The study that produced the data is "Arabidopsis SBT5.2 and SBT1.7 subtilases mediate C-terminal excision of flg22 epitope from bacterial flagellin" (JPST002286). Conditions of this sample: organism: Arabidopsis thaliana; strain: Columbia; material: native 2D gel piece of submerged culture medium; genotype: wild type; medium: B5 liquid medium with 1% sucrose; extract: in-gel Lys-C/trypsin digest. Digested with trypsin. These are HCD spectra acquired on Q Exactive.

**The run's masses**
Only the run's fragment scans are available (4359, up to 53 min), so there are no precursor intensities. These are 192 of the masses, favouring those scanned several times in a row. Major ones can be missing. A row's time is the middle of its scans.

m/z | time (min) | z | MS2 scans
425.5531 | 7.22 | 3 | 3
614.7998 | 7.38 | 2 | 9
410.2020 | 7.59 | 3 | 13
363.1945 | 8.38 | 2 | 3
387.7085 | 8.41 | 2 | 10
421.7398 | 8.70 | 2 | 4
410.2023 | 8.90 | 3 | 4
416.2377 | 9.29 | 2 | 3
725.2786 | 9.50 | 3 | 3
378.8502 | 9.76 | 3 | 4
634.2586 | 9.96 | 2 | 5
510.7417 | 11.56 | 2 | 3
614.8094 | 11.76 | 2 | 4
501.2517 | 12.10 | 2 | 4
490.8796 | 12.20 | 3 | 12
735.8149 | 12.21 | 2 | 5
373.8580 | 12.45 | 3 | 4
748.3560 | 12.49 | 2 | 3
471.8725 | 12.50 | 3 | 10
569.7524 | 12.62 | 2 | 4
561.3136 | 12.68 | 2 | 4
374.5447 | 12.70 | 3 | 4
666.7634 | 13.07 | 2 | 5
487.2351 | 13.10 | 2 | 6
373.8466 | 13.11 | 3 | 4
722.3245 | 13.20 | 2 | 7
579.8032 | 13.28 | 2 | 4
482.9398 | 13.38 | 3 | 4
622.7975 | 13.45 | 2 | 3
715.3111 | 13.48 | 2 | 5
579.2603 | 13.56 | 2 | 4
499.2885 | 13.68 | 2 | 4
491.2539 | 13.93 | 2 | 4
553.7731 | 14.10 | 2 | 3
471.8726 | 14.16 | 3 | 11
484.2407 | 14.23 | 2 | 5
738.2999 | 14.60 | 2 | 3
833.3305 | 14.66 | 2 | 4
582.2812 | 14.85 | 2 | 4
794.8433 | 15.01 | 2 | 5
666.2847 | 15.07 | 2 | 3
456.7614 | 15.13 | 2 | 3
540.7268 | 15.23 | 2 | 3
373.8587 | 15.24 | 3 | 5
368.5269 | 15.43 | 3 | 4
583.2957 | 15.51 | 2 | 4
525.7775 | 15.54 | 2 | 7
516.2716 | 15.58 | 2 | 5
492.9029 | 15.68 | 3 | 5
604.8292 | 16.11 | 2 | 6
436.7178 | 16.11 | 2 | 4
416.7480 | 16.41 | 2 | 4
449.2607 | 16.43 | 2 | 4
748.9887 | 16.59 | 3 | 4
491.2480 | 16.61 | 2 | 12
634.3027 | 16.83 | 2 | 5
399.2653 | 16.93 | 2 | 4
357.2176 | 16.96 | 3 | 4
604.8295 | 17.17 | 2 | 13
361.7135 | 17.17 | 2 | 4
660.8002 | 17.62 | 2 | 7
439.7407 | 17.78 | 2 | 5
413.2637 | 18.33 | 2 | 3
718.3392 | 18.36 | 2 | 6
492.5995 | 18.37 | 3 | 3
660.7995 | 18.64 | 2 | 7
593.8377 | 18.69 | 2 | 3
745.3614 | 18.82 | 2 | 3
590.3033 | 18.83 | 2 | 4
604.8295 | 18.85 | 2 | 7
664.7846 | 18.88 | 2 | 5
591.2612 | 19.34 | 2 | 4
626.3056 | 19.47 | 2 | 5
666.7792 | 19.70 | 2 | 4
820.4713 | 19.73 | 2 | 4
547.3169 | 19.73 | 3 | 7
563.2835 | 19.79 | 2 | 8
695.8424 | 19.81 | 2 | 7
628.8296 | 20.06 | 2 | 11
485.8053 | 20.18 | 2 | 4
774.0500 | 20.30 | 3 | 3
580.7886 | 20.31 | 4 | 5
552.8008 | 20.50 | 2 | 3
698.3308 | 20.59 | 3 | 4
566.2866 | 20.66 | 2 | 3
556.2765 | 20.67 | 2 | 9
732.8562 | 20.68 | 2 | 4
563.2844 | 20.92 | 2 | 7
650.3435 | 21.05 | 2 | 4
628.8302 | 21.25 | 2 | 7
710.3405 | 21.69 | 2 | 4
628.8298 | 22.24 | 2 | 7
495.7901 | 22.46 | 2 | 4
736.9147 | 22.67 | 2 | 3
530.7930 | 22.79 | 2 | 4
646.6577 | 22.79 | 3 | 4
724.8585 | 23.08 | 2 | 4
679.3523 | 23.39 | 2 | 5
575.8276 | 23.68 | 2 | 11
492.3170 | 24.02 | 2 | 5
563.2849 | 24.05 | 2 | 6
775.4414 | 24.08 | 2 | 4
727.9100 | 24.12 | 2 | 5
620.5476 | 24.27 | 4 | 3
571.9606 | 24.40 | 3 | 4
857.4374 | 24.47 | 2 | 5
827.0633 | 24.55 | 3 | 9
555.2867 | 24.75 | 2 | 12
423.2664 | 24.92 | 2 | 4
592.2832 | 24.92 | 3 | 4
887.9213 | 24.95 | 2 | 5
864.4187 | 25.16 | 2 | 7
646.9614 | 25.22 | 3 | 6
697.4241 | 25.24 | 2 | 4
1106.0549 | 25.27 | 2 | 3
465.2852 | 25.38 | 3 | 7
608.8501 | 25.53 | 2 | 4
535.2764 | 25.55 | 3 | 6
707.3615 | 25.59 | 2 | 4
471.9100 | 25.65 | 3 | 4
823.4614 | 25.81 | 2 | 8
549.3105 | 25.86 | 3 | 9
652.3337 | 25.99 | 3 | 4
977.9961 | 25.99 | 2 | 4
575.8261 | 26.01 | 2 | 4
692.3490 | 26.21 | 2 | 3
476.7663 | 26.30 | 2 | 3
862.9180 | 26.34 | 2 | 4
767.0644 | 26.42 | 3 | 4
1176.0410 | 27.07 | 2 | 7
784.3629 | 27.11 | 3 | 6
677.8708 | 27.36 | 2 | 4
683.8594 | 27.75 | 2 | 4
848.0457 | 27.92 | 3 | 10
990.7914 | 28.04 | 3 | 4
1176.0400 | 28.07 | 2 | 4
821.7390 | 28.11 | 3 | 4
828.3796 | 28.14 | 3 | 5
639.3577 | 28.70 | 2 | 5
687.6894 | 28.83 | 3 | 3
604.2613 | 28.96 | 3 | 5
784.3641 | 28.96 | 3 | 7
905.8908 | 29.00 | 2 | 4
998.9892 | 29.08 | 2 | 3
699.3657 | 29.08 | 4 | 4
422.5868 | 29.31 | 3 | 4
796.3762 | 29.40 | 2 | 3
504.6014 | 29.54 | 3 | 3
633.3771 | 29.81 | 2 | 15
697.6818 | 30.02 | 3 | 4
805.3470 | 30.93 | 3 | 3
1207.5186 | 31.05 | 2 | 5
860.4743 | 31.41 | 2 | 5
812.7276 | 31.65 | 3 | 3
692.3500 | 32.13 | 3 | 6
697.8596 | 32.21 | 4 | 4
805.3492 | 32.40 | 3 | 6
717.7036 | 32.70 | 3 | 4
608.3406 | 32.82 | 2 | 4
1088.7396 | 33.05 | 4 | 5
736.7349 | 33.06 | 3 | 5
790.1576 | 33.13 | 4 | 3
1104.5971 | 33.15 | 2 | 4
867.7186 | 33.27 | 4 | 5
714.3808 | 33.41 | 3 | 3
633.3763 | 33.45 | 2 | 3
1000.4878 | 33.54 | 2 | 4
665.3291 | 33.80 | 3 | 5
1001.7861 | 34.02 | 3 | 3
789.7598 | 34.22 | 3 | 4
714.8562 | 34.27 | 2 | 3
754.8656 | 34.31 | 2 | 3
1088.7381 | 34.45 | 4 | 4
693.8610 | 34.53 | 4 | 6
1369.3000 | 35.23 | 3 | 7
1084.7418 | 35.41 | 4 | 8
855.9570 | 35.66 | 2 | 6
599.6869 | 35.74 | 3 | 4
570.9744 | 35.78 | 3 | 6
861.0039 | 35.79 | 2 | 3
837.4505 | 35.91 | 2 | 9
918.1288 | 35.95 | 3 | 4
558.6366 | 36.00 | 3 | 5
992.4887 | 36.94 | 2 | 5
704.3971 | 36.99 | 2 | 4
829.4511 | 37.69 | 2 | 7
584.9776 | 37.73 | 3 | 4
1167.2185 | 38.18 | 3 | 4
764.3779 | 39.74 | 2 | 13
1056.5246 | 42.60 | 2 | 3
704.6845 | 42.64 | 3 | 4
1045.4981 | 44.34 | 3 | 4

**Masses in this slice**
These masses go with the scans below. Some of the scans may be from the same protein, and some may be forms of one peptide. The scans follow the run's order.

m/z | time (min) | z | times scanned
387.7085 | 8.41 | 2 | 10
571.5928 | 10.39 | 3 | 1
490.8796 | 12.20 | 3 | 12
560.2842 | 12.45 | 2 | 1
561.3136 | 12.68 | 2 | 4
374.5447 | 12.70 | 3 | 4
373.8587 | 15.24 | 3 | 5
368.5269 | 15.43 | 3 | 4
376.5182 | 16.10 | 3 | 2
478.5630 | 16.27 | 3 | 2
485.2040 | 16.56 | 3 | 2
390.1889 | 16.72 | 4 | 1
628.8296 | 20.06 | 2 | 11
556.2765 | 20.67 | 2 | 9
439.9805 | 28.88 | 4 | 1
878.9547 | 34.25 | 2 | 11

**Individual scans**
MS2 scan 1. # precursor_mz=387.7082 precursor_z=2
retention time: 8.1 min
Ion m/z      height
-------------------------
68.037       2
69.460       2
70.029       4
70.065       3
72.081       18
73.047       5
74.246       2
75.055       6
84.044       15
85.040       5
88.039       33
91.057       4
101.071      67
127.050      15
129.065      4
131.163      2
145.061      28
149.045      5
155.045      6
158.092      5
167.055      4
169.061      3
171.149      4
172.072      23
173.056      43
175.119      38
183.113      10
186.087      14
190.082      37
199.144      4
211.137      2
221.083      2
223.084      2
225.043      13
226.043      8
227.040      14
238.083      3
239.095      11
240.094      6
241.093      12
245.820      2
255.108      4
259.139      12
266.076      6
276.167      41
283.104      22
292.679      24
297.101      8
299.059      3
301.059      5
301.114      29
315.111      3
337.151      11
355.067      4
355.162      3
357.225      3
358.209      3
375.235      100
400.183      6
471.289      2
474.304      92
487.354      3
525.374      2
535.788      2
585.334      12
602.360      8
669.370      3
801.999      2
Candidate peptides: {"DGQVVTR": "99%"}
Protein: Jacalin-related lectin 10 (JAL10, Q8GWI7, Arabidopsis thaliana) (or a close relative)
Matched peaks:
ion	m/z
imm(V)	72.08
imm(Q-NH3)	84.04
a1	88.04
imm(Q)	101.07
a2	145.06
b2-H2O	155.05
y1-NH3	158.09
int(VV-CO)	171.15
b2	173.06
y1	175.12
int(GQ)	186.09
int(VV)	199.14
y2-NH3	259.14
y2	276.17
b3-H2O	283.10
y5-H2O^2+	292.68
b3	301.11
y3-H2O	357.23
y3-NH3	358.21
y3	375.24
b4	400.18
y4	474.30
y5-NH3	585.33
y5	602.36

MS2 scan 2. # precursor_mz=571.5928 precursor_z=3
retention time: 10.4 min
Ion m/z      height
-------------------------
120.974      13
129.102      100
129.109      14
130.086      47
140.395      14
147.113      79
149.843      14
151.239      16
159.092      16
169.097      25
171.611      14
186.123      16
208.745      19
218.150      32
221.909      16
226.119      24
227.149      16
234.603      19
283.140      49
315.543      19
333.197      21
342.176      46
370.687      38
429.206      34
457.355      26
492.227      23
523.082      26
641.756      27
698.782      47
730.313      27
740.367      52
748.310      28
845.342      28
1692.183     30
Candidate peptides: {"GGKQWDDGADHDNVAK": "90%"}
Protein: Jacalin-related lectin 10 (JAL10, Q8GWI7, Arabidopsis thaliana)
Matched peaks:
ion	m/z
y1-H2O	129.10
y1-NH3	130.09
y1	147.11
imm(W)	159.09
y2	218.15
b3-NH3	226.12
y6^2+	342.18
b12^2+	641.76
b13^2+	698.78
b14^2+	748.31

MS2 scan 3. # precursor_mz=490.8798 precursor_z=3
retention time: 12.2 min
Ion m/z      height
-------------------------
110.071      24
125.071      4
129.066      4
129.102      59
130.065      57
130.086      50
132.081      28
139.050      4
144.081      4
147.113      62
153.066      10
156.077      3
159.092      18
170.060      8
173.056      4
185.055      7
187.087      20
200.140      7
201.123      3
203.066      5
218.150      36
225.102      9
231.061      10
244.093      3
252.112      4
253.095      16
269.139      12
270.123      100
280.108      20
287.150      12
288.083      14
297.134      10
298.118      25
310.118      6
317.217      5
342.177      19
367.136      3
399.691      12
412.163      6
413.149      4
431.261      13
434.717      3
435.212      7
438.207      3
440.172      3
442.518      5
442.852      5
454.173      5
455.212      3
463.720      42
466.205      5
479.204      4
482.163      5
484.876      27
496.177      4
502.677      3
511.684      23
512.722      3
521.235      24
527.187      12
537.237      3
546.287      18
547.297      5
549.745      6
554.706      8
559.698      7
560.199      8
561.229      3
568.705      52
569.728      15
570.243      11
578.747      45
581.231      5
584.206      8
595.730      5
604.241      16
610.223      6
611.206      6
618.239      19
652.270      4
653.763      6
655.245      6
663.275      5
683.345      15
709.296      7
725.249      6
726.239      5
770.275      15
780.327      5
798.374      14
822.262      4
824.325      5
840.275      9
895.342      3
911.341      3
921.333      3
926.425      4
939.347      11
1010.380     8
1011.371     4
Relative to scan 2, this peptide measures about 242.14 Da lighter. Recurring here: that scan's y1, y2 and y6^2+.
Candidate peptides: {"QWDDGADHDNVAK": "99%"}
Protein: Jacalin-related lectin 10 (JAL10, Q8GWI7, Arabidopsis thaliana)
Matched peaks:
ion	m/z
imm(H)	110.07
int(GA)	129.07
y1-H2O	129.10
y1-NH3	130.09
y1	147.11
imm(W)	159.09
int(DG)	173.06
y2-H2O	200.14
y2-NH3	201.12
int(DD-CO)	203.07
y2	218.15
int(DD)	231.06
int(DGA)	244.09
int(DH)	253.10
a2	287.15
int(DDG)	288.08
b2-H2O	297.13
b2-NH3	298.12
y3	317.22
y6^2+	342.18
int(HDN)	367.14
y7^2+	399.69
b3-H2O	412.16
b3-NH3	413.15
y4	431.26
y8^2+	435.21
b8-H2O^2+	454.17
y9^2+	463.72
int(HDNV)	466.21
int(DHDN)	482.16
precursor-H2O^3+	484.88
b9-H2O^2+	511.68
y10-NH3^2+	512.72
y10^2+	521.24
b4-H2O	527.19
y5	546.29
b10-H2O^2+	568.71
y11^2+	578.75
b5-H2O	584.21
b11-H2O^2+	618.24
b12-H2O^2+	653.76
b6-H2O	655.25
y12-NH3^2+	663.28
y6	683.35
b7-H2O	770.28
y7	798.37
y9	926.43

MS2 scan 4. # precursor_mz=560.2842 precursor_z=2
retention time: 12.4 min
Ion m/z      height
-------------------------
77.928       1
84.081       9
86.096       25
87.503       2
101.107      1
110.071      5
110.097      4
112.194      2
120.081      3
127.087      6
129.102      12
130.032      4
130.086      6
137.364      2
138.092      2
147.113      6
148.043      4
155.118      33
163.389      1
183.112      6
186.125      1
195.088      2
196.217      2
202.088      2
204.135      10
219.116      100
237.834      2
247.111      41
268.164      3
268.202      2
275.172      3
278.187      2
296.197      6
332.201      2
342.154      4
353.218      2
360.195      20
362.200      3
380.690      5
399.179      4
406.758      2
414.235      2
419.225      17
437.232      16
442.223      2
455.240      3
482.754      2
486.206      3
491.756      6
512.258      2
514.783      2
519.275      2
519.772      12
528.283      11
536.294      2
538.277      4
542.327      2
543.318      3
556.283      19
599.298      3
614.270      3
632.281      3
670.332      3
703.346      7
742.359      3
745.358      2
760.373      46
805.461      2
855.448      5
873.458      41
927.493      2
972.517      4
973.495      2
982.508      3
Candidate peptides: {"M[Oxidation]VIGFHGSAGK": "99%"}
Protein: Jacalin-related lectin 10 (JAL10, Q8GWI7, Arabidopsis thaliana)
Matched peaks:
ion	m/z
imm(K-NH3)	84.08
imm(L/I)	86.10
imm(K)	101.11
imm(H)	110.07
imm(F)	120.08
y1-H2O	129.10
y1-NH3	130.09
y1	147.11
b2-CH4SO	183.11
y2-H2O	186.13
int(HG)	195.09
y2	204.14
a2	219.12
b2	247.11
y3	275.17
b3-CH4SO	296.20
a3	332.20
int(GFH)	342.15
b4-CH4SO	353.22
b3	360.20
y4	362.20
y8^2+	380.69
int(GFHG)	399.18
y5	419.23
y9^2+	437.23
int(IGFH)	455.24
precursor-CH4SO^2+	528.28
y6-H2O	538.28
y6	556.28
y7	703.35
y8-H2O	742.36
y8	760.37
y9-H2O	855.45
y9	873.46
y10	972.52

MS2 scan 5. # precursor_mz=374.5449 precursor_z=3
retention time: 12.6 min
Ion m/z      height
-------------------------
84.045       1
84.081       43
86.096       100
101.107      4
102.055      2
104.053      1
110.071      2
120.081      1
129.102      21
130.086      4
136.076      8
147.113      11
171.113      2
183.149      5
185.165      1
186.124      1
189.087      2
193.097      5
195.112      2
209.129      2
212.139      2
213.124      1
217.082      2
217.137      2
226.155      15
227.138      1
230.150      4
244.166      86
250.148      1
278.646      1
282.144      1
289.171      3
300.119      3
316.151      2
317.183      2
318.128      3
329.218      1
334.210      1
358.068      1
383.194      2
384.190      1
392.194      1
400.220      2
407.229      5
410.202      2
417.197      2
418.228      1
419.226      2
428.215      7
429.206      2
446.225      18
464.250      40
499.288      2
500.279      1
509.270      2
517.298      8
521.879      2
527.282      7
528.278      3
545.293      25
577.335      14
Candidate peptides: {"KTSEVIGYPK": "99%"}
Protein: Jacalin-related lectin 10 (JAL10, Q8GWI7, Arabidopsis thaliana) (or a close relative)
Matched peaks:
ion	m/z
imm(E-H2O)	84.05
imm(K-NH3)	84.08
imm(L/I)	86.10
a1	101.11
imm(E)	102.06
y1-H2O	129.10
y1-NH3	130.09
imm(Y)	136.08
y1	147.11
int(IG)	171.11
int(TS)	189.09
b2-H2O	212.14
b2-NH3	213.12
int(SE)	217.08
y2-H2O	226.16
y2-NH3	227.14
b2	230.15
y2	244.17
y5^2+	289.17
int(TSE-H2O)	300.12
int(SEV)	316.15
b3	317.18
int(TSE)	318.13
y3	407.23
int(TSEV)	417.20
a4	418.23
b4-H2O	428.22
b4	446.23
y4	464.25
a5	517.30
b5-H2O	527.28
b5	545.29
y5	577.34

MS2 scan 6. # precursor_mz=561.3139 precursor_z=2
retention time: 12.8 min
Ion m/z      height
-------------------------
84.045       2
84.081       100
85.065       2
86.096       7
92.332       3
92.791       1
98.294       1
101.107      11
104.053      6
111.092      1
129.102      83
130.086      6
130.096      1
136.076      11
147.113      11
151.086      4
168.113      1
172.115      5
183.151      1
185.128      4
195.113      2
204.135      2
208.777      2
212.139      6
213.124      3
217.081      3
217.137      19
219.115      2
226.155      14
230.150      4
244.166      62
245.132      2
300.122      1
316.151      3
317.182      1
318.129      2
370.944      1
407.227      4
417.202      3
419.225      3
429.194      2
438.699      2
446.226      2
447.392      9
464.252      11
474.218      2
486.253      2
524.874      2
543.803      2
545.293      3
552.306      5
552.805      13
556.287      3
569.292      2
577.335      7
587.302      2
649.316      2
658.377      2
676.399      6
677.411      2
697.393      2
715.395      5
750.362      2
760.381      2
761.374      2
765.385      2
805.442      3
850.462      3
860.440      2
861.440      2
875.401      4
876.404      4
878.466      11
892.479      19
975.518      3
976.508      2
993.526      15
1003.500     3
The same neutral mass as scan 5, in a different charge state and at about the same time. Shared peaks include scan 5's b3, b4, b5, y1, y2, y3, y4 and y5.
Candidate peptides: {"KTSEVIGYPK": "99%"}
Protein: Jacalin-related lectin 10 (JAL10, Q8GWI7, Arabidopsis thaliana) (or a close relative)
Matched peaks:
ion	m/z
imm(E-H2O)	84.05
imm(K-NH3)	84.08
imm(L/I)	86.10
a1	101.11
y1-H2O	129.10
y1-NH3	130.09
imm(Y)	136.08
y1	147.11
b2-H2O	212.14
b2-NH3	213.12
int(SE)	217.08
y2-H2O	226.16
b2	230.15
y2	244.17
int(TSE-H2O)	300.12
int(SEV)	316.15
b3	317.18
int(TSE)	318.13
y3	407.23
b4-NH3	429.19
b4	446.23
y4	464.25
b5	545.29
precursor-H2O^2+	552.31
precursor-NH3^2+	552.81
y5	577.34
b6	658.38
y6	676.40
b7-H2O	697.39
b7	715.40
y7	805.44
a8	850.46
b8-NH3	861.44
b8	878.47
y8	892.48
b9	975.52
y9	993.53

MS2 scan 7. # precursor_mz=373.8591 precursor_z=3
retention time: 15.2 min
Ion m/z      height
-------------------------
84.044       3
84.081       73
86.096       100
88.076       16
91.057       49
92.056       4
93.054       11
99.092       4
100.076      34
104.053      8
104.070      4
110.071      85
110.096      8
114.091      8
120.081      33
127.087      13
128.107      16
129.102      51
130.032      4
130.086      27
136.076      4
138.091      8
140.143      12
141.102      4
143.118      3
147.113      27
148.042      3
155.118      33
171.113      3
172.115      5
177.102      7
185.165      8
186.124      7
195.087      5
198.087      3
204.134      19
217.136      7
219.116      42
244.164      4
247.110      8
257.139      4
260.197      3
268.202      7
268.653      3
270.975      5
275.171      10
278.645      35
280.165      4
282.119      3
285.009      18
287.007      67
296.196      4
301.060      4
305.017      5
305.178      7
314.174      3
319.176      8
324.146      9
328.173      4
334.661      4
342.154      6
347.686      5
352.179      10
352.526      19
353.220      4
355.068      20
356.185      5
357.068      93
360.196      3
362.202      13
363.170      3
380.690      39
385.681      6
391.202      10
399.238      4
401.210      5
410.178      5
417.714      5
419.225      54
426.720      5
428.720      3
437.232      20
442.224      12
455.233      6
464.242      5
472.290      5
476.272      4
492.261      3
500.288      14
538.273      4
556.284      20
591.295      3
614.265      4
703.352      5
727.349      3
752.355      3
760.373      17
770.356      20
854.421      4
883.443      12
Same neutral mass as scan 4, in a different charge state, but 3 min later. Recurring here: that scan's y3, y4, y5, y6, y7, y8, y8^2+ and y9^2+.
Candidate peptides: {"M[Oxidation]VIGFHGSAGK": "99%"}
Protein: Jacalin-related lectin 10 (JAL10, Q8GWI7, Arabidopsis thaliana)
Matched peaks:
ion	m/z
imm(K-NH3)	84.08
imm(L/I)	86.10
imm(M)	104.05
imm(H)	110.07
imm(F)	120.08
y1-H2O	129.10
y1-NH3	130.09
y3^2+	138.09
int(IG-CO)	143.12
y1	147.11
int(IG)	171.11
y2-H2O	186.12
int(HG)	195.09
y2	204.13
a2	219.12
b2	247.11
y3	275.17
y6^2+	278.65
int(HGS)	282.12
b3-CH4SO	296.20
int(GFH)	342.15
y7^2+	352.18
precursor-CH4SO^3+	352.53
b4-CH4SO	353.22
b3	360.20
y4	362.20
y8^2+	380.69
y5-H2O	401.21
y5	419.23
y9-NH3^2+	428.72
y9^2+	437.23
b5-CH4SO	500.29
y6-H2O	538.27
y6	556.28
y7	703.35
y8	760.37

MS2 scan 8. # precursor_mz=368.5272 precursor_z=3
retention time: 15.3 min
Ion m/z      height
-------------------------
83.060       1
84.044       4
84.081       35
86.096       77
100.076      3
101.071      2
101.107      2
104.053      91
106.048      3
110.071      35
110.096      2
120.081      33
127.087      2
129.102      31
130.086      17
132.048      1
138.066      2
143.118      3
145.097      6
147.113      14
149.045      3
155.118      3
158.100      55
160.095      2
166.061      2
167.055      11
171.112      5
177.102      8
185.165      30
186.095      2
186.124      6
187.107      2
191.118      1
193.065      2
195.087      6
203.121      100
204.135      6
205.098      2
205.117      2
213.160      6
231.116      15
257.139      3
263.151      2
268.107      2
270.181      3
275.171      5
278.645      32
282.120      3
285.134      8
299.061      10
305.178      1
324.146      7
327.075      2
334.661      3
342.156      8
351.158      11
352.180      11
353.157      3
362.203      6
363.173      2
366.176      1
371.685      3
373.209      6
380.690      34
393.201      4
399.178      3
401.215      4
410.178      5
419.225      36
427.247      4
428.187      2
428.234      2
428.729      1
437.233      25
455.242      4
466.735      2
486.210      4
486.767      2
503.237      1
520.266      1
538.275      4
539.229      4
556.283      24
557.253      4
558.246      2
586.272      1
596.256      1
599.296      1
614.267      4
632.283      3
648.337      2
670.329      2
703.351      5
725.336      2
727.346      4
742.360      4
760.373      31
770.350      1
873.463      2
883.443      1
Against scan 4, this peptide measures about 15.99 Da lighter. Shared peaks include scan 4's y4, y5, y6, y7, y8, y8^2+, y9 and y9^2+. Moved by the same mass: that scan's b2 to 231.12.
Candidate peptides: {"MVIGFHGSAGK": "99%"}
Protein: Jacalin-related lectin 10 (JAL10, Q8GWI7, Arabidopsis thaliana)
Matched peaks:
ion	m/z
imm(K-NH3)	84.08
imm(L/I)	86.10
imm(K)	101.11
imm(M)	104.05
imm(H)	110.07
imm(F)	120.08
y1-H2O	129.10
y1-NH3	130.09
int(IG-CO)	143.12
y1	147.11
int(IG)	171.11
int(GF-CO)	177.10
int(VI-CO)	185.17
y2-H2O	186.12
y2-NH3	187.11
int(HG)	195.09
a2	203.12
y2	204.14
int(GF)	205.10
int(VI)	213.16
b2	231.12
int(FH-CO)	257.14
int(VIG)	270.18
y3	275.17
y6^2+	278.65
int(HGS)	282.12
int(FH)	285.13
int(GFH)	342.16
y7^2+	352.18
int(HGSA)	353.16
y4	362.20
b7^2+	371.69
y8^2+	380.69
int(GFHG)	399.18
y5	419.23
y9^2+	437.23
int(IGFH)	455.24
y10^2+	486.77
y6-H2O	538.28
y6	556.28
y7	703.35
y8	760.37
y9	873.46

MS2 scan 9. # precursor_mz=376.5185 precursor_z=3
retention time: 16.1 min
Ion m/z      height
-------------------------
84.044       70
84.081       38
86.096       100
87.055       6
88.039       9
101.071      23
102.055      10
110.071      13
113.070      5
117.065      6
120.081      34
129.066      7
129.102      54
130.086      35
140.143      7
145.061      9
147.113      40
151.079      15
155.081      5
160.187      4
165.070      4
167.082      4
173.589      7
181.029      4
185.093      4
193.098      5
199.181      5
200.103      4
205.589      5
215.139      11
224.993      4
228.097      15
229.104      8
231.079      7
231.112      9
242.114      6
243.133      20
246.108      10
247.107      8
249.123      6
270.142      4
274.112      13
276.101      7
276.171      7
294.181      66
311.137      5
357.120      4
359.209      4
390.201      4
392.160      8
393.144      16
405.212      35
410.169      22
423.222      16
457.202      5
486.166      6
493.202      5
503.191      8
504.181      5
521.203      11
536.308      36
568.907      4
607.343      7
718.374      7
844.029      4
Candidate peptides: {"SGTM[Oxidation]QALEFK": "99%"}
Protein: Jacalin-related lectin 10 (JAL10, Q8GWI7, Arabidopsis thaliana)
Matched peaks:
ion	m/z
imm(E-H2O)	84.04
imm(K-NH3)	84.08
imm(L/I)	86.10
imm(Q)	101.07
imm(E)	102.06
a2	117.07
imm(F)	120.08
y1-H2O	129.10
y1-NH3	130.09
b2	145.06
y1	147.11
int(QA)	200.10
int(LE-CO)	215.14
b3-H2O	228.10
int(LE)	243.13
b3	246.11
int(M[Oxidation]Q)	276.10
y2-H2O	276.17
y2	294.18
int(LEF)	390.20
b4	393.14
y3-H2O	405.21
y3	423.22
b5-CH4SO	457.20
b5-H2O	503.19
b5-NH3	504.18
b5	521.20
y4	536.31
y5	607.34
y6-NH3	718.37

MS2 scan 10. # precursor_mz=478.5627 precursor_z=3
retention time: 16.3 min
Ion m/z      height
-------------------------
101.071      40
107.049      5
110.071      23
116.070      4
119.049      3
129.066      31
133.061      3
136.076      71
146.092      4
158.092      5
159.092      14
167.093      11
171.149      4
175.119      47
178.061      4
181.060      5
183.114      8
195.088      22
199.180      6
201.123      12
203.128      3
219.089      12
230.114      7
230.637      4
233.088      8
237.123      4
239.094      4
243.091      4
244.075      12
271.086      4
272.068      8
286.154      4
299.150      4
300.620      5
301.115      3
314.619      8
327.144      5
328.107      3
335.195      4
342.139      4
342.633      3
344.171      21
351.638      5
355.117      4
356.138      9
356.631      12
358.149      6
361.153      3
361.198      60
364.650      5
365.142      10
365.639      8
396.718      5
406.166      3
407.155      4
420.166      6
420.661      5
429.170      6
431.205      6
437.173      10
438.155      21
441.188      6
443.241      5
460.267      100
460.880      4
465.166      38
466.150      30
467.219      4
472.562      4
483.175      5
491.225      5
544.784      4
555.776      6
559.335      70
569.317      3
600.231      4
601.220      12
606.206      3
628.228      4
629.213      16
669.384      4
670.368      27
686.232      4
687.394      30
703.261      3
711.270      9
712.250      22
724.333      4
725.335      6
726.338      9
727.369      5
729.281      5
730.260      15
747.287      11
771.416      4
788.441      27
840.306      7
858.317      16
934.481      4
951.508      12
Candidate peptides: {"QC[Carbamidomethyl]GHYTQVVWR": "99%"}
Protein: Pathogenesis-related protein 1 (ATCAPE3, O81888, Arabidopsis thaliana)
Matched peaks:
ion	m/z
a1	101.07
imm(H)	110.07
imm(Y)	136.08
y1-NH3	158.09
imm(W)	159.09
int(GH-CO)	167.09
y1	175.12
int(GH)	195.09
int(TQ)	230.11
y3^2+	230.64
b4-H2O^2+	233.09
b2-H2O	271.09
b2-NH3	272.07
int(VW)	286.15
b5-H2O^2+	314.62
b3-H2O	328.11
y2-NH3	344.17
int(C[Carbamidomethyl]GH)	355.12
int(GHY)	358.15
y2	361.20
b6-H2O^2+	365.14
b7-H2O^2+	429.17
y3-NH3	443.24
y3	460.27
b4-H2O	465.17
b4-NH3	466.15
precursor-H2O^3+	472.56
b4	483.18
y8^2+	544.78
y4	559.34
b5-H2O	628.23
b5-NH3	629.21
y5-NH3	670.37
y5	687.39
b6-H2O	729.28
b6-NH3	730.26
b6	747.29
y6-NH3	771.42
y6	788.44
b7-NH3	858.32
y7-NH3	934.48
y7	951.51

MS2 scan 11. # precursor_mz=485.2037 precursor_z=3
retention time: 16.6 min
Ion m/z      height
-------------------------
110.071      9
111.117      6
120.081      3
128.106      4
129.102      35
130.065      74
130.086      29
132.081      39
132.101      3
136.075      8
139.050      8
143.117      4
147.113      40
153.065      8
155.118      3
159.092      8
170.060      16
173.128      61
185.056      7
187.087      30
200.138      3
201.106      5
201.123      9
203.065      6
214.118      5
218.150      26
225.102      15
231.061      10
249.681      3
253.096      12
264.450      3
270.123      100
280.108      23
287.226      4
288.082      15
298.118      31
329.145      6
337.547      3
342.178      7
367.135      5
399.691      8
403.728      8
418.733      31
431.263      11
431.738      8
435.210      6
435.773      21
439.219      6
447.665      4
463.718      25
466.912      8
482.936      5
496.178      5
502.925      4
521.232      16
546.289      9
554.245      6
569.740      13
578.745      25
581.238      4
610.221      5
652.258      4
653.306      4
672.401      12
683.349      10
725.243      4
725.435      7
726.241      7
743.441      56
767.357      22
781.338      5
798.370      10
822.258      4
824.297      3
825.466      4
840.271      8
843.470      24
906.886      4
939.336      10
Relative to scan 3, this peptide measures about 17.03 Da lighter. Shared peaks include scan 3's y6, y6^2+, y7, y7^2+, y8^2+, y9^2+, y10^2+ and y11^2+.
Candidate peptides: {"[Gln->pyro-Glu]-QWDDGADHDNVAK": "99%"}
Protein: Jacalin-related lectin 10 (JAL10, Q8GWI7, Arabidopsis thaliana)
Matched peaks:
ion	m/z
imm(H)	110.07
y1-H2O	129.10
y1-NH3	130.09
y1	147.11
imm(W)	159.09
y2-H2O	200.14
y2-NH3	201.12
y2	218.15
a2	270.12
b2-H2O	280.11
int(DDG)	288.08
b2	298.12
int(DNV)	329.15
y6^2+	342.18
int(HDN)	367.14
y7^2+	399.69
y4	431.26
y8^2+	435.21
y9^2+	463.72
y10^2+	521.23
y5	546.29
y11-H2O^2+	569.74
y11^2+	578.75
b11-NH3^2+	610.22
y6	683.35
y7	798.37

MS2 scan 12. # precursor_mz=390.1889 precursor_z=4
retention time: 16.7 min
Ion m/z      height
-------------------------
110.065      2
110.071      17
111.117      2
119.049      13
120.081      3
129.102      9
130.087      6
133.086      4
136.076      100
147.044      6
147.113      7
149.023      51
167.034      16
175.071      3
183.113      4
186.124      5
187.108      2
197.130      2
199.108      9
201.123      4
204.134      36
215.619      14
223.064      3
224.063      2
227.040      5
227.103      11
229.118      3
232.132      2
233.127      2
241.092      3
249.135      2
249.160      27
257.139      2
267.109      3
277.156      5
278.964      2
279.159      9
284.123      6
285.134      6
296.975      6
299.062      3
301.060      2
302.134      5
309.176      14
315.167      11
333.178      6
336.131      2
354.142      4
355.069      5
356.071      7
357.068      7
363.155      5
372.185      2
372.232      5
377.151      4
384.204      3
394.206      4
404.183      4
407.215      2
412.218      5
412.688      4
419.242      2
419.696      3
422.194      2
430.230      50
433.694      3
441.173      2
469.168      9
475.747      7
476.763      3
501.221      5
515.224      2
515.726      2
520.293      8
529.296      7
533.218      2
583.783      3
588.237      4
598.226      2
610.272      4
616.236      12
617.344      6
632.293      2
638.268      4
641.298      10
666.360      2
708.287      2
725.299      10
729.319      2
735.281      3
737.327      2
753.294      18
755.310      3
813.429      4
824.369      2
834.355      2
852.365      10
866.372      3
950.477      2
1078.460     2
Candidate peptides: {"YIDSEHFHVPEGK": "99%"}
Protein: hypothetical protein (AT9943_LOCUS19102, A0A7G2FEH7, Arabidopsis thaliana)
Matched peaks:
ion	m/z
imm(H)	110.07
imm(F)	120.08
y1-H2O	129.10
y1-NH3	130.09
imm(Y)	136.08
y1	147.11
y2-H2O	186.12
y2-NH3	187.11
int(VP)	197.13
int(PE-CO)	199.11
int(ID-CO)	201.12
y2	204.13
y4^2+	215.62
int(PE)	227.10
int(ID)	229.12
a2	249.16
int(HF-CO)	257.14
int(EH)	267.11
b2	277.16
int(PEG)	284.12
int(HF)	285.13
y3-H2O	315.17
y3	333.18
int(SEH-H2O)	336.13
int(SEH)	354.14
int(FHV)	384.20
y7^2+	407.22
y4-H2O	412.22
int(HFH)	422.19
y4	430.23
int(DSEH)	469.17
y8^2+	475.75
b8^2+	515.22
b8^2+ isotope	515.73
y5	529.30
y10^2+	583.78
y11-H2O^2+	632.29
y11^2+	641.30
y6	666.36
y7	813.43
y8	950.48

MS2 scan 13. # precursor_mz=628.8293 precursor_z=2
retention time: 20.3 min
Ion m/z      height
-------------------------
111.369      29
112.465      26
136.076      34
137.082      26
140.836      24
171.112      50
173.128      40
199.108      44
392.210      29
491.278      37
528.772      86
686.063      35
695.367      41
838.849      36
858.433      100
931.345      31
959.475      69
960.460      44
Candidate peptides: {"ISPTYGFVSGTK": "99%"}
Protein: Jacalin-related lectin 10 (JAL10, Q8GWI7, Arabidopsis thaliana)
Matched peaks:
ion	m/z
imm(Y)	136.08
int(PT-CO)	171.11
a2	173.13
int(PT)	199.11
y4	392.21
y5	491.28
y10^2+	528.77
y7	695.37
y8	858.43
y9	959.48

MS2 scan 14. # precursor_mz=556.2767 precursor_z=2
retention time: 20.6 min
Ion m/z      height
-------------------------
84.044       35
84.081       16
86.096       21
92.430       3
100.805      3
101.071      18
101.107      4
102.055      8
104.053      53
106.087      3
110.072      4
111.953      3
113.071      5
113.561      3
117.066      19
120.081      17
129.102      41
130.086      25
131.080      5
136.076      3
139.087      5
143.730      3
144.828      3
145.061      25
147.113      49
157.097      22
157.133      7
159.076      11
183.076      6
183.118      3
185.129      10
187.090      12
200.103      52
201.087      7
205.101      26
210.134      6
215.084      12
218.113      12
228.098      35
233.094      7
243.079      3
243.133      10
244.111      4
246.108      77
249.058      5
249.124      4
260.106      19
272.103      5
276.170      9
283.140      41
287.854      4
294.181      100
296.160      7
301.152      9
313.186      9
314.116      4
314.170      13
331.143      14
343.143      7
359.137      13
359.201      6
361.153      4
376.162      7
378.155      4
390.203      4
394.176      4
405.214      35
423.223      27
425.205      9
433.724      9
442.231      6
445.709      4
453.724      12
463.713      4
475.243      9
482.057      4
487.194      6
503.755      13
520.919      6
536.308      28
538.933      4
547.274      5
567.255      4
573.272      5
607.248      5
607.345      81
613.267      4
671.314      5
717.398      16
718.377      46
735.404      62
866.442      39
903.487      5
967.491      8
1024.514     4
Against scan 9, this peptide measures about 15.99 Da lighter. Recurring here: that scan's b2, b3, y1, y2, y3, y4 and y5.
Candidate peptides: {"SGTMQALEFK": "99%"}
Protein: Jacalin-related lectin 10 (JAL10, Q8GWI7, Arabidopsis thaliana)
Matched peaks:
ion	m/z
imm(E-H2O)	84.04
imm(K-NH3)	84.08
imm(L/I)	86.10
imm(Q)	101.07
imm(K)	101.11
imm(E)	102.06
imm(M)	104.05
a2	117.07
imm(F)	120.08
y1-H2O	129.10
y1-NH3	130.09
int(GT-CO)	131.08
b2	145.06
y1	147.11
int(AL-CO)	157.13
int(GT)	159.08
int(AL)	185.13
int(QA)	200.10
int(TM-CO)	205.10
int(TM-H2O)	215.08
a3	218.11
b3-H2O	228.10
int(TM)	233.09
int(LE)	243.13
b3	246.11
int(MQ)	260.11
y2-H2O	276.17
y2	294.18
int(ALE-H2O)	296.16
int(QAL)	313.19
int(ALE)	314.17
int(MQA)	331.14
int(TMQ-H2O)	343.14
b4-H2O	359.14
y6-H2O^2+	359.20
int(TMQ)	361.15
int(LEF)	390.20
y3-H2O	405.21
y3	423.22
y7^2+	433.72
int(QALE)	442.23
y8-H2O^2+	475.24
b5-H2O	487.19
y9-H2O^2+	503.76
y4	536.31
precursor-H2O^2+	547.27
y5	607.35
b7-H2O	671.31
y6-H2O	717.40
y6-NH3	718.38
y6	735.40
y7	866.44
y8	967.49
y9	1024.51

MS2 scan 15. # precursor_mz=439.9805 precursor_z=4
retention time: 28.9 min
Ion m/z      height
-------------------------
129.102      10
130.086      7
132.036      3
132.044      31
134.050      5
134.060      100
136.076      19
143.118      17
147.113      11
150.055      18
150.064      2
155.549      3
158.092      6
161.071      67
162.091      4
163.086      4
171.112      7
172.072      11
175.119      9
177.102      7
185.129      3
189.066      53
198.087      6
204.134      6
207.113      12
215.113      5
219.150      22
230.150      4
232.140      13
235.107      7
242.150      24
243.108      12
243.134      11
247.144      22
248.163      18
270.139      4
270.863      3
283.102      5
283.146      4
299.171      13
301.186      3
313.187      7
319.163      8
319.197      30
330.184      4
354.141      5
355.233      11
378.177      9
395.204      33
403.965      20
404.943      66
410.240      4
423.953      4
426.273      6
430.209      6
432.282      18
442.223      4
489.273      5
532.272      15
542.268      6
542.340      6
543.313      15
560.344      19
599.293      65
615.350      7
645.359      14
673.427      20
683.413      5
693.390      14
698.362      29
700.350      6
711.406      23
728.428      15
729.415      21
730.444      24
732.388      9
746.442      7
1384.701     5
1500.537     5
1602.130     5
Candidate peptides: {"FVLESQGNAIVGFYGR": "99%"}
Protein: Jacalin-related lectin 10 (JAL10, Q8GWI7, Arabidopsis thaliana) (or a close relative)
Matched peaks:
ion	m/z
imm(Y)	136.08
y1-NH3	158.09
y1	175.12
y2-NH3	215.11
a2	219.15
y2	232.14
int(GNA)	243.11
b2	247.14
int(NAI)	299.17
y3-NH3	378.18
y3	395.20
b4	489.27
y4	542.27
y5	599.29
y6	698.36

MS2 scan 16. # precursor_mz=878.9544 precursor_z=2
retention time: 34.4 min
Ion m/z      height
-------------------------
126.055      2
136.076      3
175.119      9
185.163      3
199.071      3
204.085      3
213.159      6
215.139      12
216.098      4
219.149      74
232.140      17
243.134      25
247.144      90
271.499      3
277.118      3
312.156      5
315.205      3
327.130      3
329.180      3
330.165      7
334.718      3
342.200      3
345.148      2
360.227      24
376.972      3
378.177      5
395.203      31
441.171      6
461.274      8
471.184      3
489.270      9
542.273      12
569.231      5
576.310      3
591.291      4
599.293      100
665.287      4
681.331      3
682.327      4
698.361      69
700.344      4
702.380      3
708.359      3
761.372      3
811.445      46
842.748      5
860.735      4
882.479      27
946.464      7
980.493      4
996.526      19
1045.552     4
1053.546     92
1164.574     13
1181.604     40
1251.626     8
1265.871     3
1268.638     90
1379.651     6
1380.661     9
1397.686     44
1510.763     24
Same neutral mass as scan 15, in a different charge state, but 5 min later. The peaks in common include that scan's b2, b4, y1, y2, y3, y4, y5 and y6.
Candidate peptides: {"FVLESQGNAIVGFYGR": "99%"}
Protein: Jacalin-related lectin 10 (JAL10, Q8GWI7, Arabidopsis thaliana) (or a close relative)
Matched peaks:
ion	m/z
imm(Y)	136.08
y1	175.12
int(VL-CO)	185.16
int(VL)	213.16
int(LE-CO)	215.14
int(SQ)	216.10
a2	219.15
y2	232.14
int(LE)	243.13
b2	247.14
int(LES-H2O)	312.16
int(LES)	330.17
int(VLE)	342.20
b3	360.23
y3-NH3	378.18
y3	395.20
a4	461.27
b4	489.27
y4	542.27
y5	599.29
y6-NH3	681.33
y6	698.36
y7	811.45
y8	882.48
b9	946.46
y9	996.53
y10	1053.55
y11-NH3	1164.57
y11	1181.60
y12	1268.64
y13-NH3	1380.66
y13	1397.69
y14	1510.76

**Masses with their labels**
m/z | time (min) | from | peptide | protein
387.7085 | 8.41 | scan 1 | DGQVVTR | JAL10 (or a close relative)
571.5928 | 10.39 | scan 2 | GGKQWDDGADHDNVAK | JAL10
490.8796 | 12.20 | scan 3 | QWDDGADHDNVAK | JAL10
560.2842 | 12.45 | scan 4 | M[Oxidation]VIGFHGSAGK | JAL10
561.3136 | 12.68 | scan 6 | KTSEVIGYPK | JAL10 (or a close relative)
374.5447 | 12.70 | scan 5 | KTSEVIGYPK | JAL10 (or a close relative)
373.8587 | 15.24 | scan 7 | M[Oxidation]VIGFHGSAGK | JAL10
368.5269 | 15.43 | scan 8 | MVIGFHGSAGK | JAL10
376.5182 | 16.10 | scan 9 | SGTM[Oxidation]QALEFK | JAL10
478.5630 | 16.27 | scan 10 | QC[Carbamidomethyl]GHYTQVVWR | ATCAPE3
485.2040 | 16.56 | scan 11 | [Gln->pyro-Glu]-QWDDGADHDNVAK | JAL10
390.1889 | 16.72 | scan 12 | YIDSEHFHVPEGK | hypothetical protein (A0A7G2FEH7)
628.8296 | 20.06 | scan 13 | ISPTYGFVSGTK | JAL10
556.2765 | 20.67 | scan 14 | SGTMQALEFK | JAL10
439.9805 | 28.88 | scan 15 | FVLESQGNAIVGFYGR | JAL10 (or a close relative)
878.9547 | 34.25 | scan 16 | FVLESQGNAIVGFYGR | JAL10 (or a close relative)

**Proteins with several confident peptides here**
- Scans 1, 2, 3, 4, 5, 6, 7, 8, 9, 11, 13, 14, 15 and 16: 8 peptides of Jacalin-related lectin 10 (JAL10, Q8GWI7, Arabidopsis thaliana). These scans cover residues 33-48, 108-117, 121-130, 144-154, 214-220 and 271-298 of its 315 residues. 3 of the peptides could also come from a close relative.